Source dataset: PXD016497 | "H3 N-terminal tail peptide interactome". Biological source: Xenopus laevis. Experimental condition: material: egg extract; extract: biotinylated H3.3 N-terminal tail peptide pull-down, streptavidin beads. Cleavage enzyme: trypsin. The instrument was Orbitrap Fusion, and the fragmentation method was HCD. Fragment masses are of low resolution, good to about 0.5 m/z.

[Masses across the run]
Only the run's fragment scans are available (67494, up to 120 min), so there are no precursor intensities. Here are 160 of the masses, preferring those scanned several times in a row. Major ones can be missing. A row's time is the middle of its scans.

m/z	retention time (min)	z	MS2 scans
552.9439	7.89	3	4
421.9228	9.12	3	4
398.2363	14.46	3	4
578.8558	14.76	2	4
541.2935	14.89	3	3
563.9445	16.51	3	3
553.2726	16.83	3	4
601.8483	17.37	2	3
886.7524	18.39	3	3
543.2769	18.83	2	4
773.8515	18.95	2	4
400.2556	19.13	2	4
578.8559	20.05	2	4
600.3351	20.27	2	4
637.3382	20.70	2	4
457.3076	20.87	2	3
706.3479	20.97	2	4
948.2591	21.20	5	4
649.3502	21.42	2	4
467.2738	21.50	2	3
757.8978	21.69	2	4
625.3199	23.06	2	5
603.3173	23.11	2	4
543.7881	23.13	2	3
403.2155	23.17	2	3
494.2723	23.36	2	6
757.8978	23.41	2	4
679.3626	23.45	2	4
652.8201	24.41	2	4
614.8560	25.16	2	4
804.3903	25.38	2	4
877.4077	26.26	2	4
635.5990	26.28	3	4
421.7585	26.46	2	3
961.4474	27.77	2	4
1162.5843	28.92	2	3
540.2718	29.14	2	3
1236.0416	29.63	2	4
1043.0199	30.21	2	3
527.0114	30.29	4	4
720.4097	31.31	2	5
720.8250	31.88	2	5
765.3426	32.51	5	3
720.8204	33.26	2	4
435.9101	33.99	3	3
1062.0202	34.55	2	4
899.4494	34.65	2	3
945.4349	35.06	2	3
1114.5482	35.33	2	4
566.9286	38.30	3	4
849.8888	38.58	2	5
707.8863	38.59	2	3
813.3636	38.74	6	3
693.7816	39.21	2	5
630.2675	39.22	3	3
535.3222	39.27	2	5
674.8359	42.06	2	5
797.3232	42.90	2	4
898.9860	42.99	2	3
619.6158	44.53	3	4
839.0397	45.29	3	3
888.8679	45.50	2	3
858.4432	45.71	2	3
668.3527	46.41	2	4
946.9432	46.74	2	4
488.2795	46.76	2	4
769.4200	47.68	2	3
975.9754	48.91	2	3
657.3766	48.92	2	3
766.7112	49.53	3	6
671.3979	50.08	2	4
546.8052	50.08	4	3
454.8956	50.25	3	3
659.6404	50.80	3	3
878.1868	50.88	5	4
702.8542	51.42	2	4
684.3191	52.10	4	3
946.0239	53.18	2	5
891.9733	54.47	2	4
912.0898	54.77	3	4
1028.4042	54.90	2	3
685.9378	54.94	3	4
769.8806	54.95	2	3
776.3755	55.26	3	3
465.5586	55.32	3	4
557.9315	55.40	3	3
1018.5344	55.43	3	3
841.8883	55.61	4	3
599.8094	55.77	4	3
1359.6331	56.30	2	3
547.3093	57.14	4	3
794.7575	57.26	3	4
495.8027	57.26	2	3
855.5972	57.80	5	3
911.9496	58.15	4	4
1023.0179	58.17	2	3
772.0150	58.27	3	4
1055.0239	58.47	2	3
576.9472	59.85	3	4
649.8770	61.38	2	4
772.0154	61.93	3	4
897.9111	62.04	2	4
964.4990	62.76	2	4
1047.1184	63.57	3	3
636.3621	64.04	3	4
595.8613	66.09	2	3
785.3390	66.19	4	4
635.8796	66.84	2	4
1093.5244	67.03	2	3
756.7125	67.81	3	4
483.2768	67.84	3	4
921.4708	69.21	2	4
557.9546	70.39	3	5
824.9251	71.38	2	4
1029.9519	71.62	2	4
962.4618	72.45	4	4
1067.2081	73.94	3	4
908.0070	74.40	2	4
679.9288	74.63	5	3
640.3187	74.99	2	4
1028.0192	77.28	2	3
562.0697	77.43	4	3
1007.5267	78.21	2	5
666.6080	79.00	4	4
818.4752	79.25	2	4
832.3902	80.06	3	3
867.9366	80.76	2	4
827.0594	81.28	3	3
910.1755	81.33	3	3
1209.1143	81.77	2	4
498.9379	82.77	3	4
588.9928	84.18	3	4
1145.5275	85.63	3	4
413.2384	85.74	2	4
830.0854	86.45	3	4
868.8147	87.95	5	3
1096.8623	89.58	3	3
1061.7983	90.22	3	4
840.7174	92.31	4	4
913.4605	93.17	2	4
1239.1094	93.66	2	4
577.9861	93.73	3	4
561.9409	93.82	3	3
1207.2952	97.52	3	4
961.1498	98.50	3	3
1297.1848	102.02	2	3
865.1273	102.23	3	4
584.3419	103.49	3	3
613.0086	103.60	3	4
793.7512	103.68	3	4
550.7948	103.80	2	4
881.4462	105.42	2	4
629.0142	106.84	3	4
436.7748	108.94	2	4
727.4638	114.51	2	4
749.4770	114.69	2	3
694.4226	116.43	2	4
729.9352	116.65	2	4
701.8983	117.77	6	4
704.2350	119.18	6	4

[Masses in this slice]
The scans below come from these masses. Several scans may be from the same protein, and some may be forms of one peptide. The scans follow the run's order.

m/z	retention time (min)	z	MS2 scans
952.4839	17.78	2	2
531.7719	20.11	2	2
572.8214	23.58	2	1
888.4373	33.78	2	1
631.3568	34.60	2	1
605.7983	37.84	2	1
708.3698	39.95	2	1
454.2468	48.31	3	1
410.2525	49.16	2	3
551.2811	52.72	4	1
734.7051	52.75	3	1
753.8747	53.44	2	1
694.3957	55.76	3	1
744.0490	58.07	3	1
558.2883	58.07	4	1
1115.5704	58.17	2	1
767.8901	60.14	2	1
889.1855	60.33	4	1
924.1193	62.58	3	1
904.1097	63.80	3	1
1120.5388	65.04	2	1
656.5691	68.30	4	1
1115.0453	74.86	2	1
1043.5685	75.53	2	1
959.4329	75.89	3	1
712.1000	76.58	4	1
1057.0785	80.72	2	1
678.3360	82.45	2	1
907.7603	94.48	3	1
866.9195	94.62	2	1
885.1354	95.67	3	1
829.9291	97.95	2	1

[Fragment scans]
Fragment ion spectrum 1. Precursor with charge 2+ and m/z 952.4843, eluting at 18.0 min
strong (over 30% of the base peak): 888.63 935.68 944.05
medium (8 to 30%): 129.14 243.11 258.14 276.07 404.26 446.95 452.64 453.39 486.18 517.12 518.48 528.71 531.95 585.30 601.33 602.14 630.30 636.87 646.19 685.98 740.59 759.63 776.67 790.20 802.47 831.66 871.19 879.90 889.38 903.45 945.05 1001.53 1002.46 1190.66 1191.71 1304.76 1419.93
Proposed peptide: KNNEDLSTVKEELQEK (confidence 0.99)
Source protein: Glutathione S-transferase omega (MGC82327, Q6NRQ9)
Fragment assignments: [(276.07, "y2"), (404.26, "y3"), (903.45, "y7"), (1190.66, "y10"), (831.66, "y14++"), (888.63, "y15++"), (243.11, "b2"), (486.18, "b4"), (601.33, "b5"), (1001.53, "b9"), (129.14, "y1-H2O"), (258.14, "y2-H2O"), (1002.46, "b9 iso1"), (1191.71, "y10 iso1")]

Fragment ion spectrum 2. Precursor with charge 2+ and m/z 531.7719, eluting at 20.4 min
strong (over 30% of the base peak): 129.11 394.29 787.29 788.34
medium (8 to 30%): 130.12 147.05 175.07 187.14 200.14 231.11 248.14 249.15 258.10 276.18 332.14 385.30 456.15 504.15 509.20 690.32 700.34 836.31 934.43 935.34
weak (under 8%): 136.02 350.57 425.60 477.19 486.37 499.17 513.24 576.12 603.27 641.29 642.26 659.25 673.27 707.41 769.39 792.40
Proposed peptide: KFPWGDGQK (confidence 0.99)
Source protein: Cytochrome c oxidase subunit (cox6a1.L, Q4FZP3)
Fragment assignments: [(147.05, "y1"), (332.14, "y3"), (504.15, "y5"), (690.32, "y6"), (787.29, "y7"), (394.29, "y7++"), (934.43, "y8"), (276.18, "b2"), (129.11, "y1-H2O"), (673.27, "y6-NH3"), (769.39, "y7-H2O"), (385.30, "y7-H2O++"), (248.14, "a2"), (258.10, "b2-H2O or y2-NH3")]

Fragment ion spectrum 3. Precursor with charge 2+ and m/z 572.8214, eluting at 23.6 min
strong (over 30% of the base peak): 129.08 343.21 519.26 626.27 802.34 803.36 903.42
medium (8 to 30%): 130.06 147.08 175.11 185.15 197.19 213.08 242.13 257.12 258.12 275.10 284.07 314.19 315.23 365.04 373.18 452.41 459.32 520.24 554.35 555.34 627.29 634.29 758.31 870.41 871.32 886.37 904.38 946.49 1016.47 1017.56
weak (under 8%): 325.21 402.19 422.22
Proposed peptide: KLTPADPFQK (confidence 0.99)
Source protein: Glutathione S-transferase omega (MGC82327, Q6NRQ9)
Fragment assignments: [(147.08, "y1"), (275.10, "y2"), (519.26, "y4"), (634.29, "y5"), (802.34, "y7"), (402.19, "y7++"), (903.42, "y8"), (452.41, "y8++"), (1016.47, "y9"), (242.13, "b2"), (343.21, "b3"), (626.27, "b6"), (870.41, "b8"), (129.08, "y1-H2O"), (257.12, "y2-H2O"), (258.12, "y2-NH3"), (886.37, "y8-NH3"), (325.21, "b3-H2O"), (315.23, "a3"), (520.24, "y4 iso1"), (627.29, "b6 iso1"), (904.38, "y8 iso1")]

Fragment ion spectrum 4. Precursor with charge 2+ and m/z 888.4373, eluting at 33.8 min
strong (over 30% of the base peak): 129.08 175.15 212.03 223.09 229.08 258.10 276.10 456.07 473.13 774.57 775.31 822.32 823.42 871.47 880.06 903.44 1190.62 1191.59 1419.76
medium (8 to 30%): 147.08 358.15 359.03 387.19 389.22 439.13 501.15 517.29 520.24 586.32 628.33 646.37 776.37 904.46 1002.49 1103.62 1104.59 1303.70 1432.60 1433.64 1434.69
Against scan 1, this peptide measures about 128.09 Da lighter. The peaks in common include that scan's y2, y7 and y10. Moved by the same mass: scan 1's b4 to 358.15 (b3 here), b5 to 473.13 (b4 here).
Proposed peptide: NNEDLSTVKEELQEK (confidence 0.98)
Source protein: Glutathione S-transferase omega (MGC82327, Q6NRQ9)
Fragment assignments: [(147.08, "y1"), (276.10, "y2"), (517.29, "y4"), (646.37, "y5"), (775.31, "y6"), (903.44, "y7"), (1002.49, "y8"), (1103.62, "y9"), (1190.62, "y10"), (1303.70, "y11"), (774.57, "y13++"), (229.08, "b2"), (358.15, "b3"), (473.13, "b4"), (586.32, "b5"), (129.08, "y1-H2O"), (258.10, "y2-H2O"), (387.19, "y3-NH3"), (628.33, "y5-H2O"), (212.03, "b2-NH3"), (456.07, "b4-NH3"), (904.46, "y7 iso1")]

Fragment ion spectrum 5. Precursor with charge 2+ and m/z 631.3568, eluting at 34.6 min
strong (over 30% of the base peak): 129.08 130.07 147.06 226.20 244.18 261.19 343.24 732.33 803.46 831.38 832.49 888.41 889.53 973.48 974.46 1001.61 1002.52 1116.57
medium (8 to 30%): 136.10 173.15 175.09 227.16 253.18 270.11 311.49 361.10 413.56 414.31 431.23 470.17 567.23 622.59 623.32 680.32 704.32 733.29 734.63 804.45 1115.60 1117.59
Proposed peptide: IRYPMAVGLNK (confidence 0.99)
Source protein: Large ribosomal subunit protein eL36 (rpl36, Q66KU4)
Fragment assignments: [(147.06, "y1"), (261.19, "y2"), (431.23, "y4"), (732.33, "y7"), (270.11, "b2"), (831.38, "b7"), (888.41, "b8"), (1001.61, "b9"), (1115.60, "b10"), (129.08, "y1-H2O"), (253.18, "b2-NH3"), (704.32, "a6"), (622.59, "prec-H2O++"), (623.32, "prec-NH3++"), (136.10, "imm Y"), (733.29, "y7 iso1"), (889.53, "b8 iso1")]

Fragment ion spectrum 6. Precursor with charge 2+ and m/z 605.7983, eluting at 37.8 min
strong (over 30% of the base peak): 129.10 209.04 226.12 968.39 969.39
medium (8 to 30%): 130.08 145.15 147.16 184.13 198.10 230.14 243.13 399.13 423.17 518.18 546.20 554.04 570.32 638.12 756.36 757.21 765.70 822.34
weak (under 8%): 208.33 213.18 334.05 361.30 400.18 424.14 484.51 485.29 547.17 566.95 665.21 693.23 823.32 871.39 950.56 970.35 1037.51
Proposed peptide: NKPDWFFEK (confidence 0.98)
Source protein: Glutathione S-transferase omega (MGC82327, Q6NRQ9)
Fragment assignments: [(147.16, "y1"), (423.17, "y3"), (570.32, "y4"), (756.36, "y5"), (871.39, "y6"), (968.39, "y7"), (243.13, "b2"), (129.10, "y1-H2O"), (950.56, "y7-H2O"), (226.12, "b2-NH3"), (424.14, "y3 iso1"), (757.21, "y5 iso1")]

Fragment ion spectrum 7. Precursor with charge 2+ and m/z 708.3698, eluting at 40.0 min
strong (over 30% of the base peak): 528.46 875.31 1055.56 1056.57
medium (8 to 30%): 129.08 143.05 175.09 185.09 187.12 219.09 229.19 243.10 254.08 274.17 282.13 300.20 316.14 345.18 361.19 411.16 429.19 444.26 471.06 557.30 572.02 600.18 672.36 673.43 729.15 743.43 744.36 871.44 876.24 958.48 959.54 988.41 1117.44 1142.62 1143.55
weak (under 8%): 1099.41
Proposed peptide: AAMSPSQADIVVAR (confidence 0.99)
Source protein: UBX domain-containing protein (XELAEV_18046471mg, A0A974BTC9)
Fragment assignments: [(175.09, "y1"), (345.18, "y3"), (444.26, "y4"), (557.30, "y5"), (672.36, "y6"), (743.43, "y7"), (871.44, "y8"), (958.48, "y9"), (1055.56, "y10"), (528.46, "y10++"), (1142.62, "y11"), (572.02, "y11++"), (143.05, "b2"), (274.17, "b3"), (361.19, "b4"), (229.19, "y2-NH3"), (959.54, "y9 iso1"), (1056.57, "y10 iso1"), (1143.55, "y11 iso1")]

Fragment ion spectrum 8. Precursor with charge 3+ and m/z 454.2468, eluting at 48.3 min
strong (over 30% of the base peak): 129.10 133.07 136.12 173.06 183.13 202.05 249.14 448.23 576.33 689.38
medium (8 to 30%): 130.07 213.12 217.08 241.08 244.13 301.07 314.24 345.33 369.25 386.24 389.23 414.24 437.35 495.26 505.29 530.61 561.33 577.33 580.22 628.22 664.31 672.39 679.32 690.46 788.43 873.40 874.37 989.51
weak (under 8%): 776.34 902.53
Proposed peptide: EELSNVLAAMRK (confidence 0.98)
Source protein: Large ribosomal subunit protein eL36 (rpl36, Q66KU4)
Fragment assignments: [(505.29, "y4"), (576.33, "y5"), (689.38, "y6"), (345.33, "y6++"), (788.43, "y7"), (902.53, "y8"), (989.51, "y9"), (495.26, "y9++"), (129.10, "y1-H2O"), (241.08, "b2-H2O"), (672.39, "b6 or y6-NH3"), (448.23, "prec-H2O+++"), (577.33, "y5 iso1"), (690.46, "y6 iso1")]

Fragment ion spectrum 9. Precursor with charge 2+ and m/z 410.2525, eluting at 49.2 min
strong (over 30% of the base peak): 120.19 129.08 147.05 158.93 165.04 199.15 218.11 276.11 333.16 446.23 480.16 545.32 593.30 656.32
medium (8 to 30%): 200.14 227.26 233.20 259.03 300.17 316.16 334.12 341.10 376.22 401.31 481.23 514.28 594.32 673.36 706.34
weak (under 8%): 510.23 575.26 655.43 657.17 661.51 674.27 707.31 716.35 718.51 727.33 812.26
Proposed peptide: LIIFDAK (confidence 0.98)
Source protein: Glutathione S-transferase omega (MGC82327, Q6NRQ9)
Fragment assignments: [(147.05, "y1"), (218.11, "y2"), (333.16, "y3"), (480.16, "y4"), (593.30, "y5"), (706.34, "y6"), (227.26, "b2"), (673.36, "b6"), (129.08, "y1-H2O"), (316.16, "y3-NH3"), (575.26, "y5-H2O"), (655.43, "b6-H2O"), (199.15, "a2"), (401.31, "prec-H2O++"), (120.19, "imm F"), (481.23, "y4 iso1"), (594.32, "y5 iso1"), (674.27, "b6 iso1")]

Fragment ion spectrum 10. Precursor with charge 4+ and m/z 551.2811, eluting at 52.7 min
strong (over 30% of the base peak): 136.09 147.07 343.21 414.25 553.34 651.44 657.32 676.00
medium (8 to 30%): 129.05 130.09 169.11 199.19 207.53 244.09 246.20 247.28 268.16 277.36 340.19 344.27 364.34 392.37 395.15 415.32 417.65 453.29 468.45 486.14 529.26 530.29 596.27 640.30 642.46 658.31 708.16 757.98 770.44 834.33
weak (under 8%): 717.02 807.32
Proposed peptide: TTHIDKWYQQMLQDPAVK (confidence 0.99)
Source protein: Glutathione S-transferase omega (MGC82327, Q6NRQ9)
Fragment assignments: [(147.07, "y1"), (246.20, "y2"), (414.25, "y4"), (529.26, "y5"), (657.32, "y6"), (770.44, "y7"), (340.19, "b3"), (453.29, "b4"), (651.44, "b10++"), (717.02, "b11++"), (129.05, "y1-H2O"), (130.09, "y1-NH3"), (640.30, "y6-NH3"), (642.46, "b10-H2O++"), (136.09, "imm Y"), (415.32, "y4 iso1")]

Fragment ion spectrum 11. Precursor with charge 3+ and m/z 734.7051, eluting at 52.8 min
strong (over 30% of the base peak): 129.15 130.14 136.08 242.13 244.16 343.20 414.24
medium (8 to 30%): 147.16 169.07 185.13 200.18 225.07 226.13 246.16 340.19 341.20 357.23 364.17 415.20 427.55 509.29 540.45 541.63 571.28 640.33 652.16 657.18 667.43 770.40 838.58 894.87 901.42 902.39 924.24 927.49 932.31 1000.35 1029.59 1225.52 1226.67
The same neutral mass as scan 10, in a different charge state and at about the same time. Shared peaks include scan 10's b3, y1, y2, y4, y6 and y7.
Proposed peptide: TTHIDKWYQQMLQDPAVK (confidence 0.99)
Source protein: Glutathione S-transferase omega (MGC82327, Q6NRQ9)
Fragment assignments: [(147.16, "y1"), (246.16, "y2"), (414.24, "y4"), (657.18, "y6"), (770.40, "y7"), (901.42, "y8"), (1029.59, "y9"), (932.31, "y15++"), (1000.35, "y16++"), (667.43, "y16+++"), (340.19, "b3"), (894.87, "b14++"), (129.15, "y1-H2O"), (640.33, "y6-NH3"), (185.13, "b2-H2O"), (136.08, "imm Y"), (415.20, "y4 iso1")]

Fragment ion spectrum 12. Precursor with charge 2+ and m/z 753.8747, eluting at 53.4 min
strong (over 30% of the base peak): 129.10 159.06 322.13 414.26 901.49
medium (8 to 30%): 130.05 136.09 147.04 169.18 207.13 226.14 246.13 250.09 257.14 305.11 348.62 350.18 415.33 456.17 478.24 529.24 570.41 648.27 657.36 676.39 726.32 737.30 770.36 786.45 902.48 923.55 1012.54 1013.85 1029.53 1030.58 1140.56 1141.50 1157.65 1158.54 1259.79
Relative to scan 11, this peptide measures about 695.36 Da lighter. The peaks in common include that scan's y1, y2, y4, y6, y7, y8 and y9.
Proposed peptide: WYQQMLQDPAVK (confidence 0.99)
Source protein: Glutathione S-transferase omega (MGC82327, Q6NRQ9)
Fragment assignments: [(147.04, "y1"), (246.13, "y2"), (414.26, "y4"), (529.24, "y5"), (657.36, "y6"), (770.36, "y7"), (901.49, "y8"), (1029.53, "y9"), (1157.65, "y10"), (350.18, "b2"), (478.24, "b3"), (737.30, "b5"), (129.10, "y1-H2O"), (1012.54, "y9-NH3"), (1140.56, "y10-NH3"), (570.41, "y10-H2O++"), (322.13, "a2"), (136.09, "imm Y"), (415.33, "y4 iso1"), (902.48, "y8 iso1"), (1030.58, "y9 iso1"), (1141.50, "y10-NH3 iso1")]

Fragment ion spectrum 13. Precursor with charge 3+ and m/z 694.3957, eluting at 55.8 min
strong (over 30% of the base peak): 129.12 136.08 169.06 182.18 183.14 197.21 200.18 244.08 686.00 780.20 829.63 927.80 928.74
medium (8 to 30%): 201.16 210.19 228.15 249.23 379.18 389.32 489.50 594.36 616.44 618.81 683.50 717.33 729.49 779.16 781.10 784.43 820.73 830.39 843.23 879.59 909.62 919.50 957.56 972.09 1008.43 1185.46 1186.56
Proposed peptide: QVPVVTGSKDLQNVNITLR (confidence 0.99)
Source protein: Prohibitin (phb1.L, Q7ZYF7)
Fragment assignments: [(389.32, "y3"), (616.44, "y5"), (957.56, "y8"), (729.49, "y13++"), (780.20, "y14++"), (927.80, "y17++"), (228.15, "b2"), (820.73, "y15-H2O++"), (210.19, "b2-H2O"), (200.18, "a2"), (618.81, "y17+++ or b12-NH3++"), (829.63, "y7 or y15++")]

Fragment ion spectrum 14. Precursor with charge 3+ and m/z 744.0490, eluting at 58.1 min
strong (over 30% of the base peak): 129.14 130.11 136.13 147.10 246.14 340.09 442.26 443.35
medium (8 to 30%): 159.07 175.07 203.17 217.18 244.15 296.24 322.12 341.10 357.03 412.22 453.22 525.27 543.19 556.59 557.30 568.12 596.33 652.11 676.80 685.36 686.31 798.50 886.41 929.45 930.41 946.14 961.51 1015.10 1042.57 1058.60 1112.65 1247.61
Proposed peptide: TTHIDKWYQQMLQDPVVK (confidence 0.99)
Source protein: a variant or close relative of Glutathione S-transferase omega (MGC82327, Q6NRQ9)
Fragment assignments: [(147.10, "y1"), (246.14, "y2"), (442.26, "y4"), (557.30, "y5"), (685.36, "y6"), (798.50, "y7"), (929.45, "y8"), (946.14, "y15++"), (676.80, "y16+++"), (203.17, "b2"), (340.09, "b3"), (453.22, "b4"), (568.12, "b5"), (1042.57, "b17++"), (129.14, "y1-H2O"), (322.12, "b3-H2O"), (175.07, "a2"), (886.41, "b14-NH3++ or b14-H2O++"), (136.13, "imm Y"), (159.07, "imm W"), (443.35, "y4 iso1"), (686.31, "y6 iso1")]

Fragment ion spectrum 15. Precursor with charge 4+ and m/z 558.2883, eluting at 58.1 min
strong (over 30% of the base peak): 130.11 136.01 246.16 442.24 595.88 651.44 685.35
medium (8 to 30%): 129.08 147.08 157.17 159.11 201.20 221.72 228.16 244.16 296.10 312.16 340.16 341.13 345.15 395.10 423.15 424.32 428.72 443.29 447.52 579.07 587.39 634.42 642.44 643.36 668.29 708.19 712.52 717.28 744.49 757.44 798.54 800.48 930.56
Same neutral mass as scan 14, in a different charge state and at about the same time. The peaks in common include that scan's b3, y1, y2, y4, y6 and y7.
Proposed peptide: TTHIDKWYQQMLQDPVVK (confidence 0.99)
Source protein: a variant or close relative of Glutathione S-transferase omega (MGC82327, Q6NRQ9)
Fragment assignments: [(147.08, "y1"), (246.16, "y2"), (345.15, "y3"), (442.24, "y4"), (221.72, "y4++"), (685.35, "y6"), (798.54, "y7"), (340.16, "b3"), (587.39, "b9++"), (651.44, "b10++"), (717.28, "b11++"), (129.08, "y1-H2O"), (130.11, "y1-NH3"), (228.16, "y2-H2O"), (642.44, "b10-H2O++"), (312.16, "a3"), (668.29, "y6-NH3 or a6"), (136.01, "imm Y"), (159.11, "imm W"), (443.29, "y4 iso1")]

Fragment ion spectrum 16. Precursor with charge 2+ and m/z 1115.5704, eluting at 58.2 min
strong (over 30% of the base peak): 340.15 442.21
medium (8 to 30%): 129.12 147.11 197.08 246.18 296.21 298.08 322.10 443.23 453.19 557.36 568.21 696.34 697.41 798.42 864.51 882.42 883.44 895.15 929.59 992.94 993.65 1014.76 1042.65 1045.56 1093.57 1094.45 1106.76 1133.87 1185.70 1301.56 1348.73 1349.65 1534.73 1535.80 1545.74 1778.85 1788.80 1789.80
Same neutral mass as scan 14, in a different charge state and at about the same time. Recurring here: that scan's b5, b17++, y1, y2, y4, y5, y7 and y8.
Proposed peptide: TTHIDKWYQQMLQDPVVK (confidence 0.99)
Source protein: a variant or close relative of Glutathione S-transferase omega (MGC82327, Q6NRQ9)
Fragment assignments: [(147.11, "y1"), (246.18, "y2"), (442.21, "y4"), (557.36, "y5"), (798.42, "y7"), (929.59, "y8"), (1185.70, "y10"), (1348.73, "y11"), (1534.73, "y12"), (1014.76, "y16++"), (340.15, "b3"), (453.19, "b4"), (568.21, "b5"), (696.34, "b6"), (882.42, "b7"), (1045.56, "b8"), (1301.56, "b10"), (1545.74, "b12"), (1788.80, "b14"), (895.15, "b14++"), (992.94, "b16++"), (1042.65, "b17++"), (129.12, "y1-H2O"), (322.10, "b3-H2O"), (864.51, "b7-H2O"), (1106.76, "prec-H2O++"), (443.23, "y4 iso1"), (697.41, "b6 iso1"), (883.44, "b7 iso1"), (1349.65, "y11 iso1"), (1535.80, "y12 iso1"), (1789.80, "b14 iso1")]

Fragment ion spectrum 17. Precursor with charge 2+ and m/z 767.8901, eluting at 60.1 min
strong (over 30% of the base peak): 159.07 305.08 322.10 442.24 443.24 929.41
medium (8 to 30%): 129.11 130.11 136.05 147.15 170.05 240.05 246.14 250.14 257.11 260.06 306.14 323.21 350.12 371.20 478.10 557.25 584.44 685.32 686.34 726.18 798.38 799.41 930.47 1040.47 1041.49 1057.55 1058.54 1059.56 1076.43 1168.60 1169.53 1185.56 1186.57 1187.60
Compared with scan 15, this peptide measures about 695.36 Da lighter. Recurring here: that scan's y1, y2, y4, y6 and y7.
Proposed peptide: WYQQMLQDPVVK (confidence 0.99)
Source protein: a variant or close relative of Glutathione S-transferase omega (MGC82327, Q6NRQ9)
Fragment assignments: [(147.15, "y1"), (246.14, "y2"), (442.24, "y4"), (557.25, "y5"), (685.32, "y6"), (798.38, "y7"), (929.41, "y8"), (1057.55, "y9"), (1185.56, "y10"), (350.12, "b2"), (478.10, "b3"), (129.11, "y1-H2O"), (130.11, "y1-NH3"), (1040.47, "y9-NH3"), (1168.60, "y10-NH3"), (584.44, "y10-H2O++"), (1076.43, "b8-NH3"), (322.10, "a2"), (136.05, "imm Y"), (443.24, "y4 iso1"), (686.34, "y6 iso1"), (930.47, "y8 iso1"), (1041.49, "y9-NH3 iso1"), (1058.54, "y9 iso1"), (1169.53, "y10-NH3 iso1"), (1186.57, "y10 iso1")]

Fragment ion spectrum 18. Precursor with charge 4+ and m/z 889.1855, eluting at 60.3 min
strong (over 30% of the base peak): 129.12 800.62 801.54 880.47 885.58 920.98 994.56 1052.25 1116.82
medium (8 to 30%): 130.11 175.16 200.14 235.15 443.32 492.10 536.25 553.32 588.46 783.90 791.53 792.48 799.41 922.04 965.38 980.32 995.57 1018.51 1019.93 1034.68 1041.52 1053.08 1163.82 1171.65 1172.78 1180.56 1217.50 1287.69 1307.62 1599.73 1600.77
Proposed peptide: AMPHVPSASGSTAQEDFAGLPVGENLKTENTIER (confidence 0.90)
Source protein: UBX domain-containing protein (XELAEV_18046471mg, A0A974BTC9)
Fragment assignments: [(175.16, "y1"), (1217.50, "y10"), (1599.73, "y14"), (800.62, "y14++"), (885.58, "y16++"), (920.98, "y17++"), (994.56, "y18++"), (1052.25, "y19++"), (1116.82, "y20++"), (1180.56, "y21++"), (536.25, "b5"), (791.53, "b8"), (783.90, "b16++"), (1171.65, "y21-H2O++"), (792.48, "b8 iso1"), (1600.77, "y14 iso1")]

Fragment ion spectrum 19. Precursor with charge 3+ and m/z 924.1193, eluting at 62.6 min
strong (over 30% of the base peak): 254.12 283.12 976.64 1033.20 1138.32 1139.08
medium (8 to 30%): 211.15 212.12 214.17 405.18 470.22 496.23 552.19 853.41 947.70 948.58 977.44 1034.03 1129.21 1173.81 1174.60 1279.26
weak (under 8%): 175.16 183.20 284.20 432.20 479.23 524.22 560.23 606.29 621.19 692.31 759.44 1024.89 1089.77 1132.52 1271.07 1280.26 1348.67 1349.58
Proposed peptide: VNPNAPILGPSNTFSEWEEKQGAER (confidence 0.99)
Source protein: UBX domain-containing protein (XELAEV_18046471mg, A0A974BTC9)
Fragment assignments: [(175.16, "y1"), (432.20, "y4"), (560.23, "y5"), (1132.52, "y9"), (1348.67, "y11"), (947.70, "y16++"), (976.64, "y17++"), (1033.20, "y18++"), (1089.77, "y19++"), (1138.32, "y20++"), (1173.81, "y21++"), (1279.26, "y23++"), (853.41, "y23+++"), (214.17, "b2"), (496.23, "b5"), (1129.21, "y20-H2O++"), (479.23, "b5-NH3"), (283.12, "a3")]

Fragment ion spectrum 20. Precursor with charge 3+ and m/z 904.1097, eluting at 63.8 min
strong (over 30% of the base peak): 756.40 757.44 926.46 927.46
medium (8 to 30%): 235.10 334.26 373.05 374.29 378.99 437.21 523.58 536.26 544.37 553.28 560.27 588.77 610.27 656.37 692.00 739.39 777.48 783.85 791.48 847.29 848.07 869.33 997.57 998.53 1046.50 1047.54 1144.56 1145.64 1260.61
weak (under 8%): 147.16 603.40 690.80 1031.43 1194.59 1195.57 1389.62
Relative to scan 18, this peptide measures about 843.41 Da lighter. Recurring here: that scan's b5, b8 and b16++. Shifted by that mass, divided by the ion's charge: that scan's y10 to 374.29 (y3 here), y14 to 756.40 (y7 here), y14++ to 378.99 (y7++ here).
Proposed peptide: AMPHVPSASGSTAQEDFAGLPVGENLK (confidence 0.90)
Source protein: UBX domain-containing protein (XELAEV_18046471mg, A0A974BTC9)
Fragment assignments: [(147.16, "y1"), (374.29, "y3"), (560.27, "y5"), (756.40, "y7"), (378.99, "y7++"), (926.46, "y9"), (997.57, "y10"), (1144.56, "y11"), (437.21, "b4"), (536.26, "b5"), (791.48, "b8"), (1194.59, "b13"), (783.85, "b16++"), (739.39, "y7-NH3"), (1031.43, "y21-NH3++"), (588.77, "b13-H2O++"), (757.44, "y7 iso1"), (927.46, "y9 iso1"), (1145.64, "y11 iso1")]

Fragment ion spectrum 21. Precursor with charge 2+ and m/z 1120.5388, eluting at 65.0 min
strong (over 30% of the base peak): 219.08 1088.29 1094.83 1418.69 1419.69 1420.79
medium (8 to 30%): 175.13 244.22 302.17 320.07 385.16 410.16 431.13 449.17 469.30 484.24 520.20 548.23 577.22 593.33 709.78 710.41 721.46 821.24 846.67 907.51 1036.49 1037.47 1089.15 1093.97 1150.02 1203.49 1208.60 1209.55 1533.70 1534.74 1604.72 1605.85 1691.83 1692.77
Proposed peptide: no confident match

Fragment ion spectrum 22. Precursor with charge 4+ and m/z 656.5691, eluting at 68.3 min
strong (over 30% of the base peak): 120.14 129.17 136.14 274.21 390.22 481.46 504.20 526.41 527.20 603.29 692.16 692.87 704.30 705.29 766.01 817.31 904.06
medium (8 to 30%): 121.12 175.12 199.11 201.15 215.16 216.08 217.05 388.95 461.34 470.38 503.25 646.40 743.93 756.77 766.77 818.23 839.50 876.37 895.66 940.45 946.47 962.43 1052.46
Proposed peptide: KTVHESQELSEDFFEITVDDVR (confidence 0.99)
Source protein: UBX domain-containing protein (XELAEV_18046471mg, A0A974BTC9)
Fragment assignments: [(175.12, "y1"), (274.21, "y2"), (504.20, "y4"), (603.29, "y5"), (704.30, "y6"), (946.47, "y8"), (470.38, "b8++"), (1052.46, "b9"), (692.16, "b12++"), (839.50, "b14++"), (904.06, "b15++"), (962.43, "y16-H2O++"), (756.77, "b13-H2O++"), (766.01, "b13++ or y19+++"), (817.31, "y7 or b21+++"), (120.14, "imm F"), (705.29, "y6 iso1")]

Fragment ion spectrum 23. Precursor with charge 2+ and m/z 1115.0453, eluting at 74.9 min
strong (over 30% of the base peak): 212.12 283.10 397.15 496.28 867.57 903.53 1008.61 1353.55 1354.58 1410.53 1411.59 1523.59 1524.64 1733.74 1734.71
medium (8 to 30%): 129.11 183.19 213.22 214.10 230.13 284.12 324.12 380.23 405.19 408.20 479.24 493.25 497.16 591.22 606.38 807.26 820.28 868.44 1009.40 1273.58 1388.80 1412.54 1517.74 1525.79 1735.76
Compared with scan 19, this peptide measures about 541.26 Da lighter. The peaks in common include that scan's b2 and b5. Shifted by that mass, divided by the ion's charge: scan 19's y9 to 591.22 (y4 here), y11 to 807.26 (y6 here), y20++ to 867.57 (y15++ here), y23++ to 1008.61 (y18++ here).
Proposed peptide: VNPNAPILGPSNTFSEWEEK (confidence 0.90)
Source protein: UBX domain-containing protein (XELAEV_18046471mg, A0A974BTC9)
Fragment assignments: [(405.19, "y3"), (591.22, "y4"), (807.26, "y6"), (1353.55, "y11"), (1410.53, "y12"), (1523.59, "y13"), (1733.74, "y15"), (867.57, "y15++"), (1008.61, "y18++"), (214.10, "b2"), (496.28, "b5"), (129.11, "y1-H2O"), (408.20, "b4-NH3"), (479.24, "b5-NH3"), (283.10, "a3"), (397.15, "a4"), (497.16, "b5 iso1"), (1354.58, "y11 iso1"), (1411.59, "y12 iso1"), (1524.64, "y13 iso1")]

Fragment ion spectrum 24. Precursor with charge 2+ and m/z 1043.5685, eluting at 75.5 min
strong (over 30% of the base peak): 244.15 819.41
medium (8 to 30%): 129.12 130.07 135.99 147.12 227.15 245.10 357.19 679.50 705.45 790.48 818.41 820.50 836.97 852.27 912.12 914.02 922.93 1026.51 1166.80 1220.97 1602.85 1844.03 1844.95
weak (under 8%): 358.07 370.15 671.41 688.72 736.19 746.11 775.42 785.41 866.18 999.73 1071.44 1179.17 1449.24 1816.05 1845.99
Proposed peptide: ARNVTYLPSGQSTLLQLPQ (confidence 0.90)
Source protein: Prohibitin (phb1.L, Q7ZYF7)
Fragment assignments: [(147.12, "y1"), (244.15, "y2"), (357.19, "y3"), (705.45, "b6"), (818.41, "b7"), (129.12, "y1-H2O"), (227.15, "y2-NH3"), (679.50, "b13-H2O++"), (790.48, "a7"), (135.99, "imm Y")]

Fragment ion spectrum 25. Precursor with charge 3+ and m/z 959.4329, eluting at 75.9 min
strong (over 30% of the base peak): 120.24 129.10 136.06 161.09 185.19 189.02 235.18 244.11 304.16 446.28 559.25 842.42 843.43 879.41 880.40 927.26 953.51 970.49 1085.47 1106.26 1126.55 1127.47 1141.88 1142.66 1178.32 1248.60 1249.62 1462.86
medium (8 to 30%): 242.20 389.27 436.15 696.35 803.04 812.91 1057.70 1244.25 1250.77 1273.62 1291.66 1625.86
Proposed peptide: GMDSGFAGGEDEVYNVYDQPWLGNKK (confidence 0.99)
Source protein: SNW domain-containing protein 1 (snw1.L, A0A8J0TKF2)
Fragment assignments: [(389.27, "y3"), (446.28, "y4"), (559.25, "y5"), (842.42, "y7"), (970.49, "y8"), (1085.47, "y9"), (1248.60, "y10"), (812.91, "y13++"), (927.26, "y15++"), (1106.26, "y19++"), (1141.88, "y20++"), (189.02, "b2"), (304.16, "b3"), (129.10, "y1-H2O"), (1057.70, "b20-H2O++"), (161.09, "a2"), (136.06, "imm Y")]

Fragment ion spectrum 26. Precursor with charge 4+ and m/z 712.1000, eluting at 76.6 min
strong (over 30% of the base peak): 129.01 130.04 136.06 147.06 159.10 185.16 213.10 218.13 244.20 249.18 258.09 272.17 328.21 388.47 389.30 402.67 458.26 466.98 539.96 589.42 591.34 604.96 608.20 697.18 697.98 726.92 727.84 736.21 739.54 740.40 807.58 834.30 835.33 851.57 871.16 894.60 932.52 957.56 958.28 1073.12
Proposed peptide: QRHEGPVQFEEDPFGLDKFLEEAK (confidence 0.90)
Source protein: SNW domain-containing protein 1 (snw1.L, A0A8J0TKF2)
Fragment assignments: [(147.06, "y1"), (218.13, "y2"), (589.42, "y5"), (736.21, "y6"), (697.18, "y12++"), (957.56, "y16++"), (608.20, "b5"), (402.67, "b7++"), (932.52, "b8"), (466.98, "b8++"), (604.96, "b10++"), (726.92, "b12++"), (129.01, "y1-H2O")]

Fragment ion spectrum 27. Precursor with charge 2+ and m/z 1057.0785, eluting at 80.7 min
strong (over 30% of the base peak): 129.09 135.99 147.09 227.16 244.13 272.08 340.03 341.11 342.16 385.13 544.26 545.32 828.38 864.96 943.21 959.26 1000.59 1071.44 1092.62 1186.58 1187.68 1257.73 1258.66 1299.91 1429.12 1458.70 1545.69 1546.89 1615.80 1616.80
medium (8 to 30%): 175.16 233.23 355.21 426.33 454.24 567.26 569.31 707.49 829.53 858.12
Proposed peptide: AAELIASSLADAGDGLIELRK (confidence 0.99)
Source protein: Prohibitin (phb1.L, Q7ZYF7)
Fragment assignments: [(147.09, "y1"), (545.32, "y4"), (828.38, "y7"), (1000.59, "y9"), (1071.44, "y10"), (1186.58, "y11"), (1257.73, "y12"), (1615.80, "y16"), (864.96, "y17++"), (272.08, "b3"), (385.13, "b4"), (569.31, "b6"), (129.09, "y1-H2O"), (244.13, "a3"), (829.53, "y7 iso1"), (1616.80, "y16 iso1")]

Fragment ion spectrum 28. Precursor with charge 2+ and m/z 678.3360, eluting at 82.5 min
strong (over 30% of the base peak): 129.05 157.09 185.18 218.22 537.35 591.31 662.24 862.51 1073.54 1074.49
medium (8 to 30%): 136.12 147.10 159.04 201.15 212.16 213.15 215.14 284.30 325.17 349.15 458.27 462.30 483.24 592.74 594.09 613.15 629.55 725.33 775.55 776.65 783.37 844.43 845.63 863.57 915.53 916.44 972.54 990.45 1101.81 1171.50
Proposed peptide: AIT[+79.9663]GASLAEIMAK (confidence 0.80) or AITGAS[+79.9663]LAEIMAK (confidence 0.15)
Source protein: Large ribosomal subunit protein eL24 (rpl24.S, A0A1L8H8B8)
Fragment assignments, assuming the first: [(147.10, "y1"), (218.22, "y2"), (349.15, "y3"), (462.30, "y4"), (591.31, "y5"), (662.24, "y6"), (775.55, "y7"), (862.51, "y8"), (990.45, "y10"), (1171.50, "y11"), (185.18, "b2"), (129.05, "y1-H2O"), (201.15, "y2-NH3"), (844.43, "y8-H2O"), (915.53, "y9-H2O"), (458.27, "y9-H2O++"), (972.54, "y10-H2O"), (1073.54, "y11-H3PO4"), (537.35, "y11-H3PO4++"), (594.09, "y12-H3PO4++"), (325.17, "b4-H3PO4"), (483.24, "b6-H3PO4"), (157.09, "a2"), (629.55, "prec-H3PO4++"), (863.57, "y8 iso1")]

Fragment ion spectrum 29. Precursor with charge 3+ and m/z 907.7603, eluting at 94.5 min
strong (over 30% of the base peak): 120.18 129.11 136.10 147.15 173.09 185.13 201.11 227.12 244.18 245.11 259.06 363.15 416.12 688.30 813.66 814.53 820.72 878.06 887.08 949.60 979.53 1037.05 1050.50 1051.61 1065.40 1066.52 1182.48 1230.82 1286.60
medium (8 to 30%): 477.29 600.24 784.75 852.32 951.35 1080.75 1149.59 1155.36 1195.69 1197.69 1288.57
Proposed peptide: SLEDFGDGGAFPEIHVAQYPLDMGR (confidence 0.99)
Source protein: SNW domain-containing protein 1 (snw1.L, A0A8J0TKF2)
Fragment assignments: [(363.15, "y3"), (688.30, "y6"), (1050.50, "y9"), (1149.59, "y10"), (1286.60, "y11"), (813.66, "y14++"), (887.08, "y15++"), (951.35, "y17++"), (1037.05, "y19++"), (1065.40, "y20++"), (201.11, "b2"), (173.09, "a2"), (979.53, "y8 or y18++"), (120.18, "imm F"), (136.10, "imm Y")]

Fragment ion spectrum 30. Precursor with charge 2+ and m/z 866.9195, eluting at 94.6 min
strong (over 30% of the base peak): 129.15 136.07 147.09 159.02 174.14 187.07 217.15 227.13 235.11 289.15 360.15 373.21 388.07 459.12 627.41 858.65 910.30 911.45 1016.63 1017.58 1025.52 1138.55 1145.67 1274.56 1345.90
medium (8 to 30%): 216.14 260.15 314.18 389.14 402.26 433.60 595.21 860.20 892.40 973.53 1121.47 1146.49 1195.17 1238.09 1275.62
Proposed peptide: [+42.0106]-MDVAEENSEEALLIK (confidence 0.99)
Source protein: Deubiquitinase OTUD6B (otud6b, Q6GM06)
Fragment assignments: [(147.09, "y1"), (260.15, "y2"), (373.21, "y3"), (1016.63, "y9"), (1145.67, "y10"), (1274.56, "y11"), (1345.90, "y12"), (174.14, "b1"), (289.15, "b2"), (388.07, "b3"), (459.12, "b4"), (129.15, "y1-H2O"), (360.15, "a3"), (389.14, "b3 iso1"), (1146.49, "y10 iso1"), (1275.62, "y11 iso1")]

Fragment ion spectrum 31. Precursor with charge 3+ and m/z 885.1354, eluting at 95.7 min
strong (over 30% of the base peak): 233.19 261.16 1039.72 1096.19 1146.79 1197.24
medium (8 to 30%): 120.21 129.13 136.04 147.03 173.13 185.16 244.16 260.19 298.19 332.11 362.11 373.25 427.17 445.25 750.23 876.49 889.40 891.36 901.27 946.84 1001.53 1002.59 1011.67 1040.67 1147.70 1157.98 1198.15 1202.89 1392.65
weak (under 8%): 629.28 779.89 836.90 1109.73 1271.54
Proposed peptide: IFTTIGEDYDERVLPSITTEILK (confidence 0.99)
Source protein: Prohibitin (phb1.L, Q7ZYF7)
Fragment assignments: [(147.03, "y1"), (260.19, "y2"), (373.25, "y3"), (1001.53, "y9"), (750.23, "y13++"), (889.40, "y15++"), (946.84, "y16++"), (1039.72, "y18++"), (1096.19, "y19++"), (1146.79, "y20++"), (1197.24, "y21++"), (261.16, "b2"), (362.11, "b3"), (129.13, "y1-H2O"), (244.16, "b2-NH3"), (445.25, "b4-H2O"), (233.19, "a2"), (120.21, "imm F"), (136.04, "imm Y")]

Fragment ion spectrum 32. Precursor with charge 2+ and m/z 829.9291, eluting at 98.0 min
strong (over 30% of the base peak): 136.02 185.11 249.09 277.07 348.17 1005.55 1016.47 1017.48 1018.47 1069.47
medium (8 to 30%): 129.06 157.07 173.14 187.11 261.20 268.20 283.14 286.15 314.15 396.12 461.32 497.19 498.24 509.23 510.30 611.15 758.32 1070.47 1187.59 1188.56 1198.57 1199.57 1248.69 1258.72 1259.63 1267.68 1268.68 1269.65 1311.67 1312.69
Proposed peptide: AIYIEPDVM[+15.9949]LGFFK (confidence 0.99)
Source protein: Glutathione S-transferase omega (MGC82327, Q6NRQ9)
Fragment assignments: [(498.24, "y4"), (758.32, "y6"), (1069.47, "y9"), (1198.57, "y10"), (1311.67, "y11"), (185.11, "b2"), (348.17, "b3"), (461.32, "b4"), (129.06, "y1-H2O"), (157.07, "a2"), (136.02, "imm Y"), (1070.47, "y9 iso1"), (1199.57, "y10 iso1")]

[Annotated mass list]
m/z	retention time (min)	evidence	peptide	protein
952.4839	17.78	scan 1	KNNEDLSTVKEELQEK	Glutathione S-transferase omega (Q6NRQ9)
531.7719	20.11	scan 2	KFPWGDGQK	cox6a1.L
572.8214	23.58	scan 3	KLTPADPFQK	Glutathione S-transferase omega (Q6NRQ9)
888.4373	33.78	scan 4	NNEDLSTVKEELQEK	Glutathione S-transferase omega (Q6NRQ9)
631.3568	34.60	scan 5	IRYPMAVGLNK	rpl36
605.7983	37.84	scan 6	NKPDWFFEK	Glutathione S-transferase omega (Q6NRQ9)
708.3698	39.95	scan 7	AAMSPSQADIVVAR	UBX domain-containing protein (A0A974BTC9)
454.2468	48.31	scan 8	EELSNVLAAMRK	rpl36
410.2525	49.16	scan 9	LIIFDAK	Glutathione S-transferase omega (Q6NRQ9)
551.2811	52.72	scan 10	TTHIDKWYQQMLQDPAVK	Glutathione S-transferase omega (Q6NRQ9)
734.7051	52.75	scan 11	TTHIDKWYQQMLQDPAVK	Glutathione S-transferase omega (Q6NRQ9)
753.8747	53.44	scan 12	WYQQMLQDPAVK	Glutathione S-transferase omega (Q6NRQ9)
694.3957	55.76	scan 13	QVPVVTGSKDLQNVNITLR	phb1.L
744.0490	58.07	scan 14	TTHIDKWYQQMLQDPVVK	a variant or close relative of Glutathione S-transferase omega (Q6NRQ9)
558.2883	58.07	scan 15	TTHIDKWYQQMLQDPVVK	a variant or close relative of Glutathione S-transferase omega (Q6NRQ9)
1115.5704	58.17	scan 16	TTHIDKWYQQMLQDPVVK	a variant or close relative of Glutathione S-transferase omega (Q6NRQ9)
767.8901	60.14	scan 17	WYQQMLQDPVVK	a variant or close relative of Glutathione S-transferase omega (Q6NRQ9)
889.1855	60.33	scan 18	AMPHVPSASGSTAQEDFAGLPVGENLKTENTIER	UBX domain-containing protein (A0A974BTC9)
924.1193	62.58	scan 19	VNPNAPILGPSNTFSEWEEKQGAER	UBX domain-containing protein (A0A974BTC9)
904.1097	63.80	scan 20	AMPHVPSASGSTAQEDFAGLPVGENLK	UBX domain-containing protein (A0A974BTC9)
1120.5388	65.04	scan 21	no label	-
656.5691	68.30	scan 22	KTVHESQELSEDFFEITVDDVR	UBX domain-containing protein (A0A974BTC9)
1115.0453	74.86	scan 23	VNPNAPILGPSNTFSEWEEK	UBX domain-containing protein (A0A974BTC9)
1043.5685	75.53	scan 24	ARNVTYLPSGQSTLLQLPQ	phb1.L
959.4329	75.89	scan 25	GMDSGFAGGEDEVYNVYDQPWLGNKK	snw1.L
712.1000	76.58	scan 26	QRHEGPVQFEEDPFGLDKFLEEAK	snw1.L
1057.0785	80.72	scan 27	AAELIASSLADAGDGLIELRK	phb1.L
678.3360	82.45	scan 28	AIT[+79.9663]GASLAEIMAK (site uncertain)	rpl24.S
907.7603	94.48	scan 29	SLEDFGDGGAFPEIHVAQYPLDMGR	snw1.L
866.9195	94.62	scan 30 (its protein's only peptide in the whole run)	[+42.0106]-MDVAEENSEEALLIK	otud6b (rests on one peptide)
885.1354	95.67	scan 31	IFTTIGEDYDERVLPSITTEILK	phb1.L
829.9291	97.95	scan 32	AIYIEPDVM[+15.9949]LGFFK	Glutathione S-transferase omega (Q6NRQ9)

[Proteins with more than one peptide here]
- Scans 1, 3, 4, 6, 9, 10, 11, 12, 14, 15, 16, 17 and 32: 10 peptides of Glutathione S-transferase omega (MGC82327, Q6NRQ9) or of its close relatives.
- Scans 5 and 8: 2 peptides of Large ribosomal subunit protein eL36 (rpl36, Q66KU4). These scans cover residues 3-13 and 88-99 of its 105 residues.
- Scans 7, 18, 19, 20, 22 and 23: 6 peptides of UBX domain-containing protein (XELAEV_18046471mg, A0A974BTC9). These scans cover residues 234-258, 336-357 and 483-530 of its 559 residues.
- Scans 13, 24, 27 and 31: 4 peptides of Prohibitin (phb1.L, Q7ZYF7). These scans cover residues 75-93, 106-128, 220-240 and 254-272 of its 272 residues.
- Scans 25, 26 and 29: 3 peptides of SNW domain-containing protein 1 (snw1.L, A0A8J0TKF2). These scans cover residues 83-107, 446-471 and 514-537 of its 564 residues.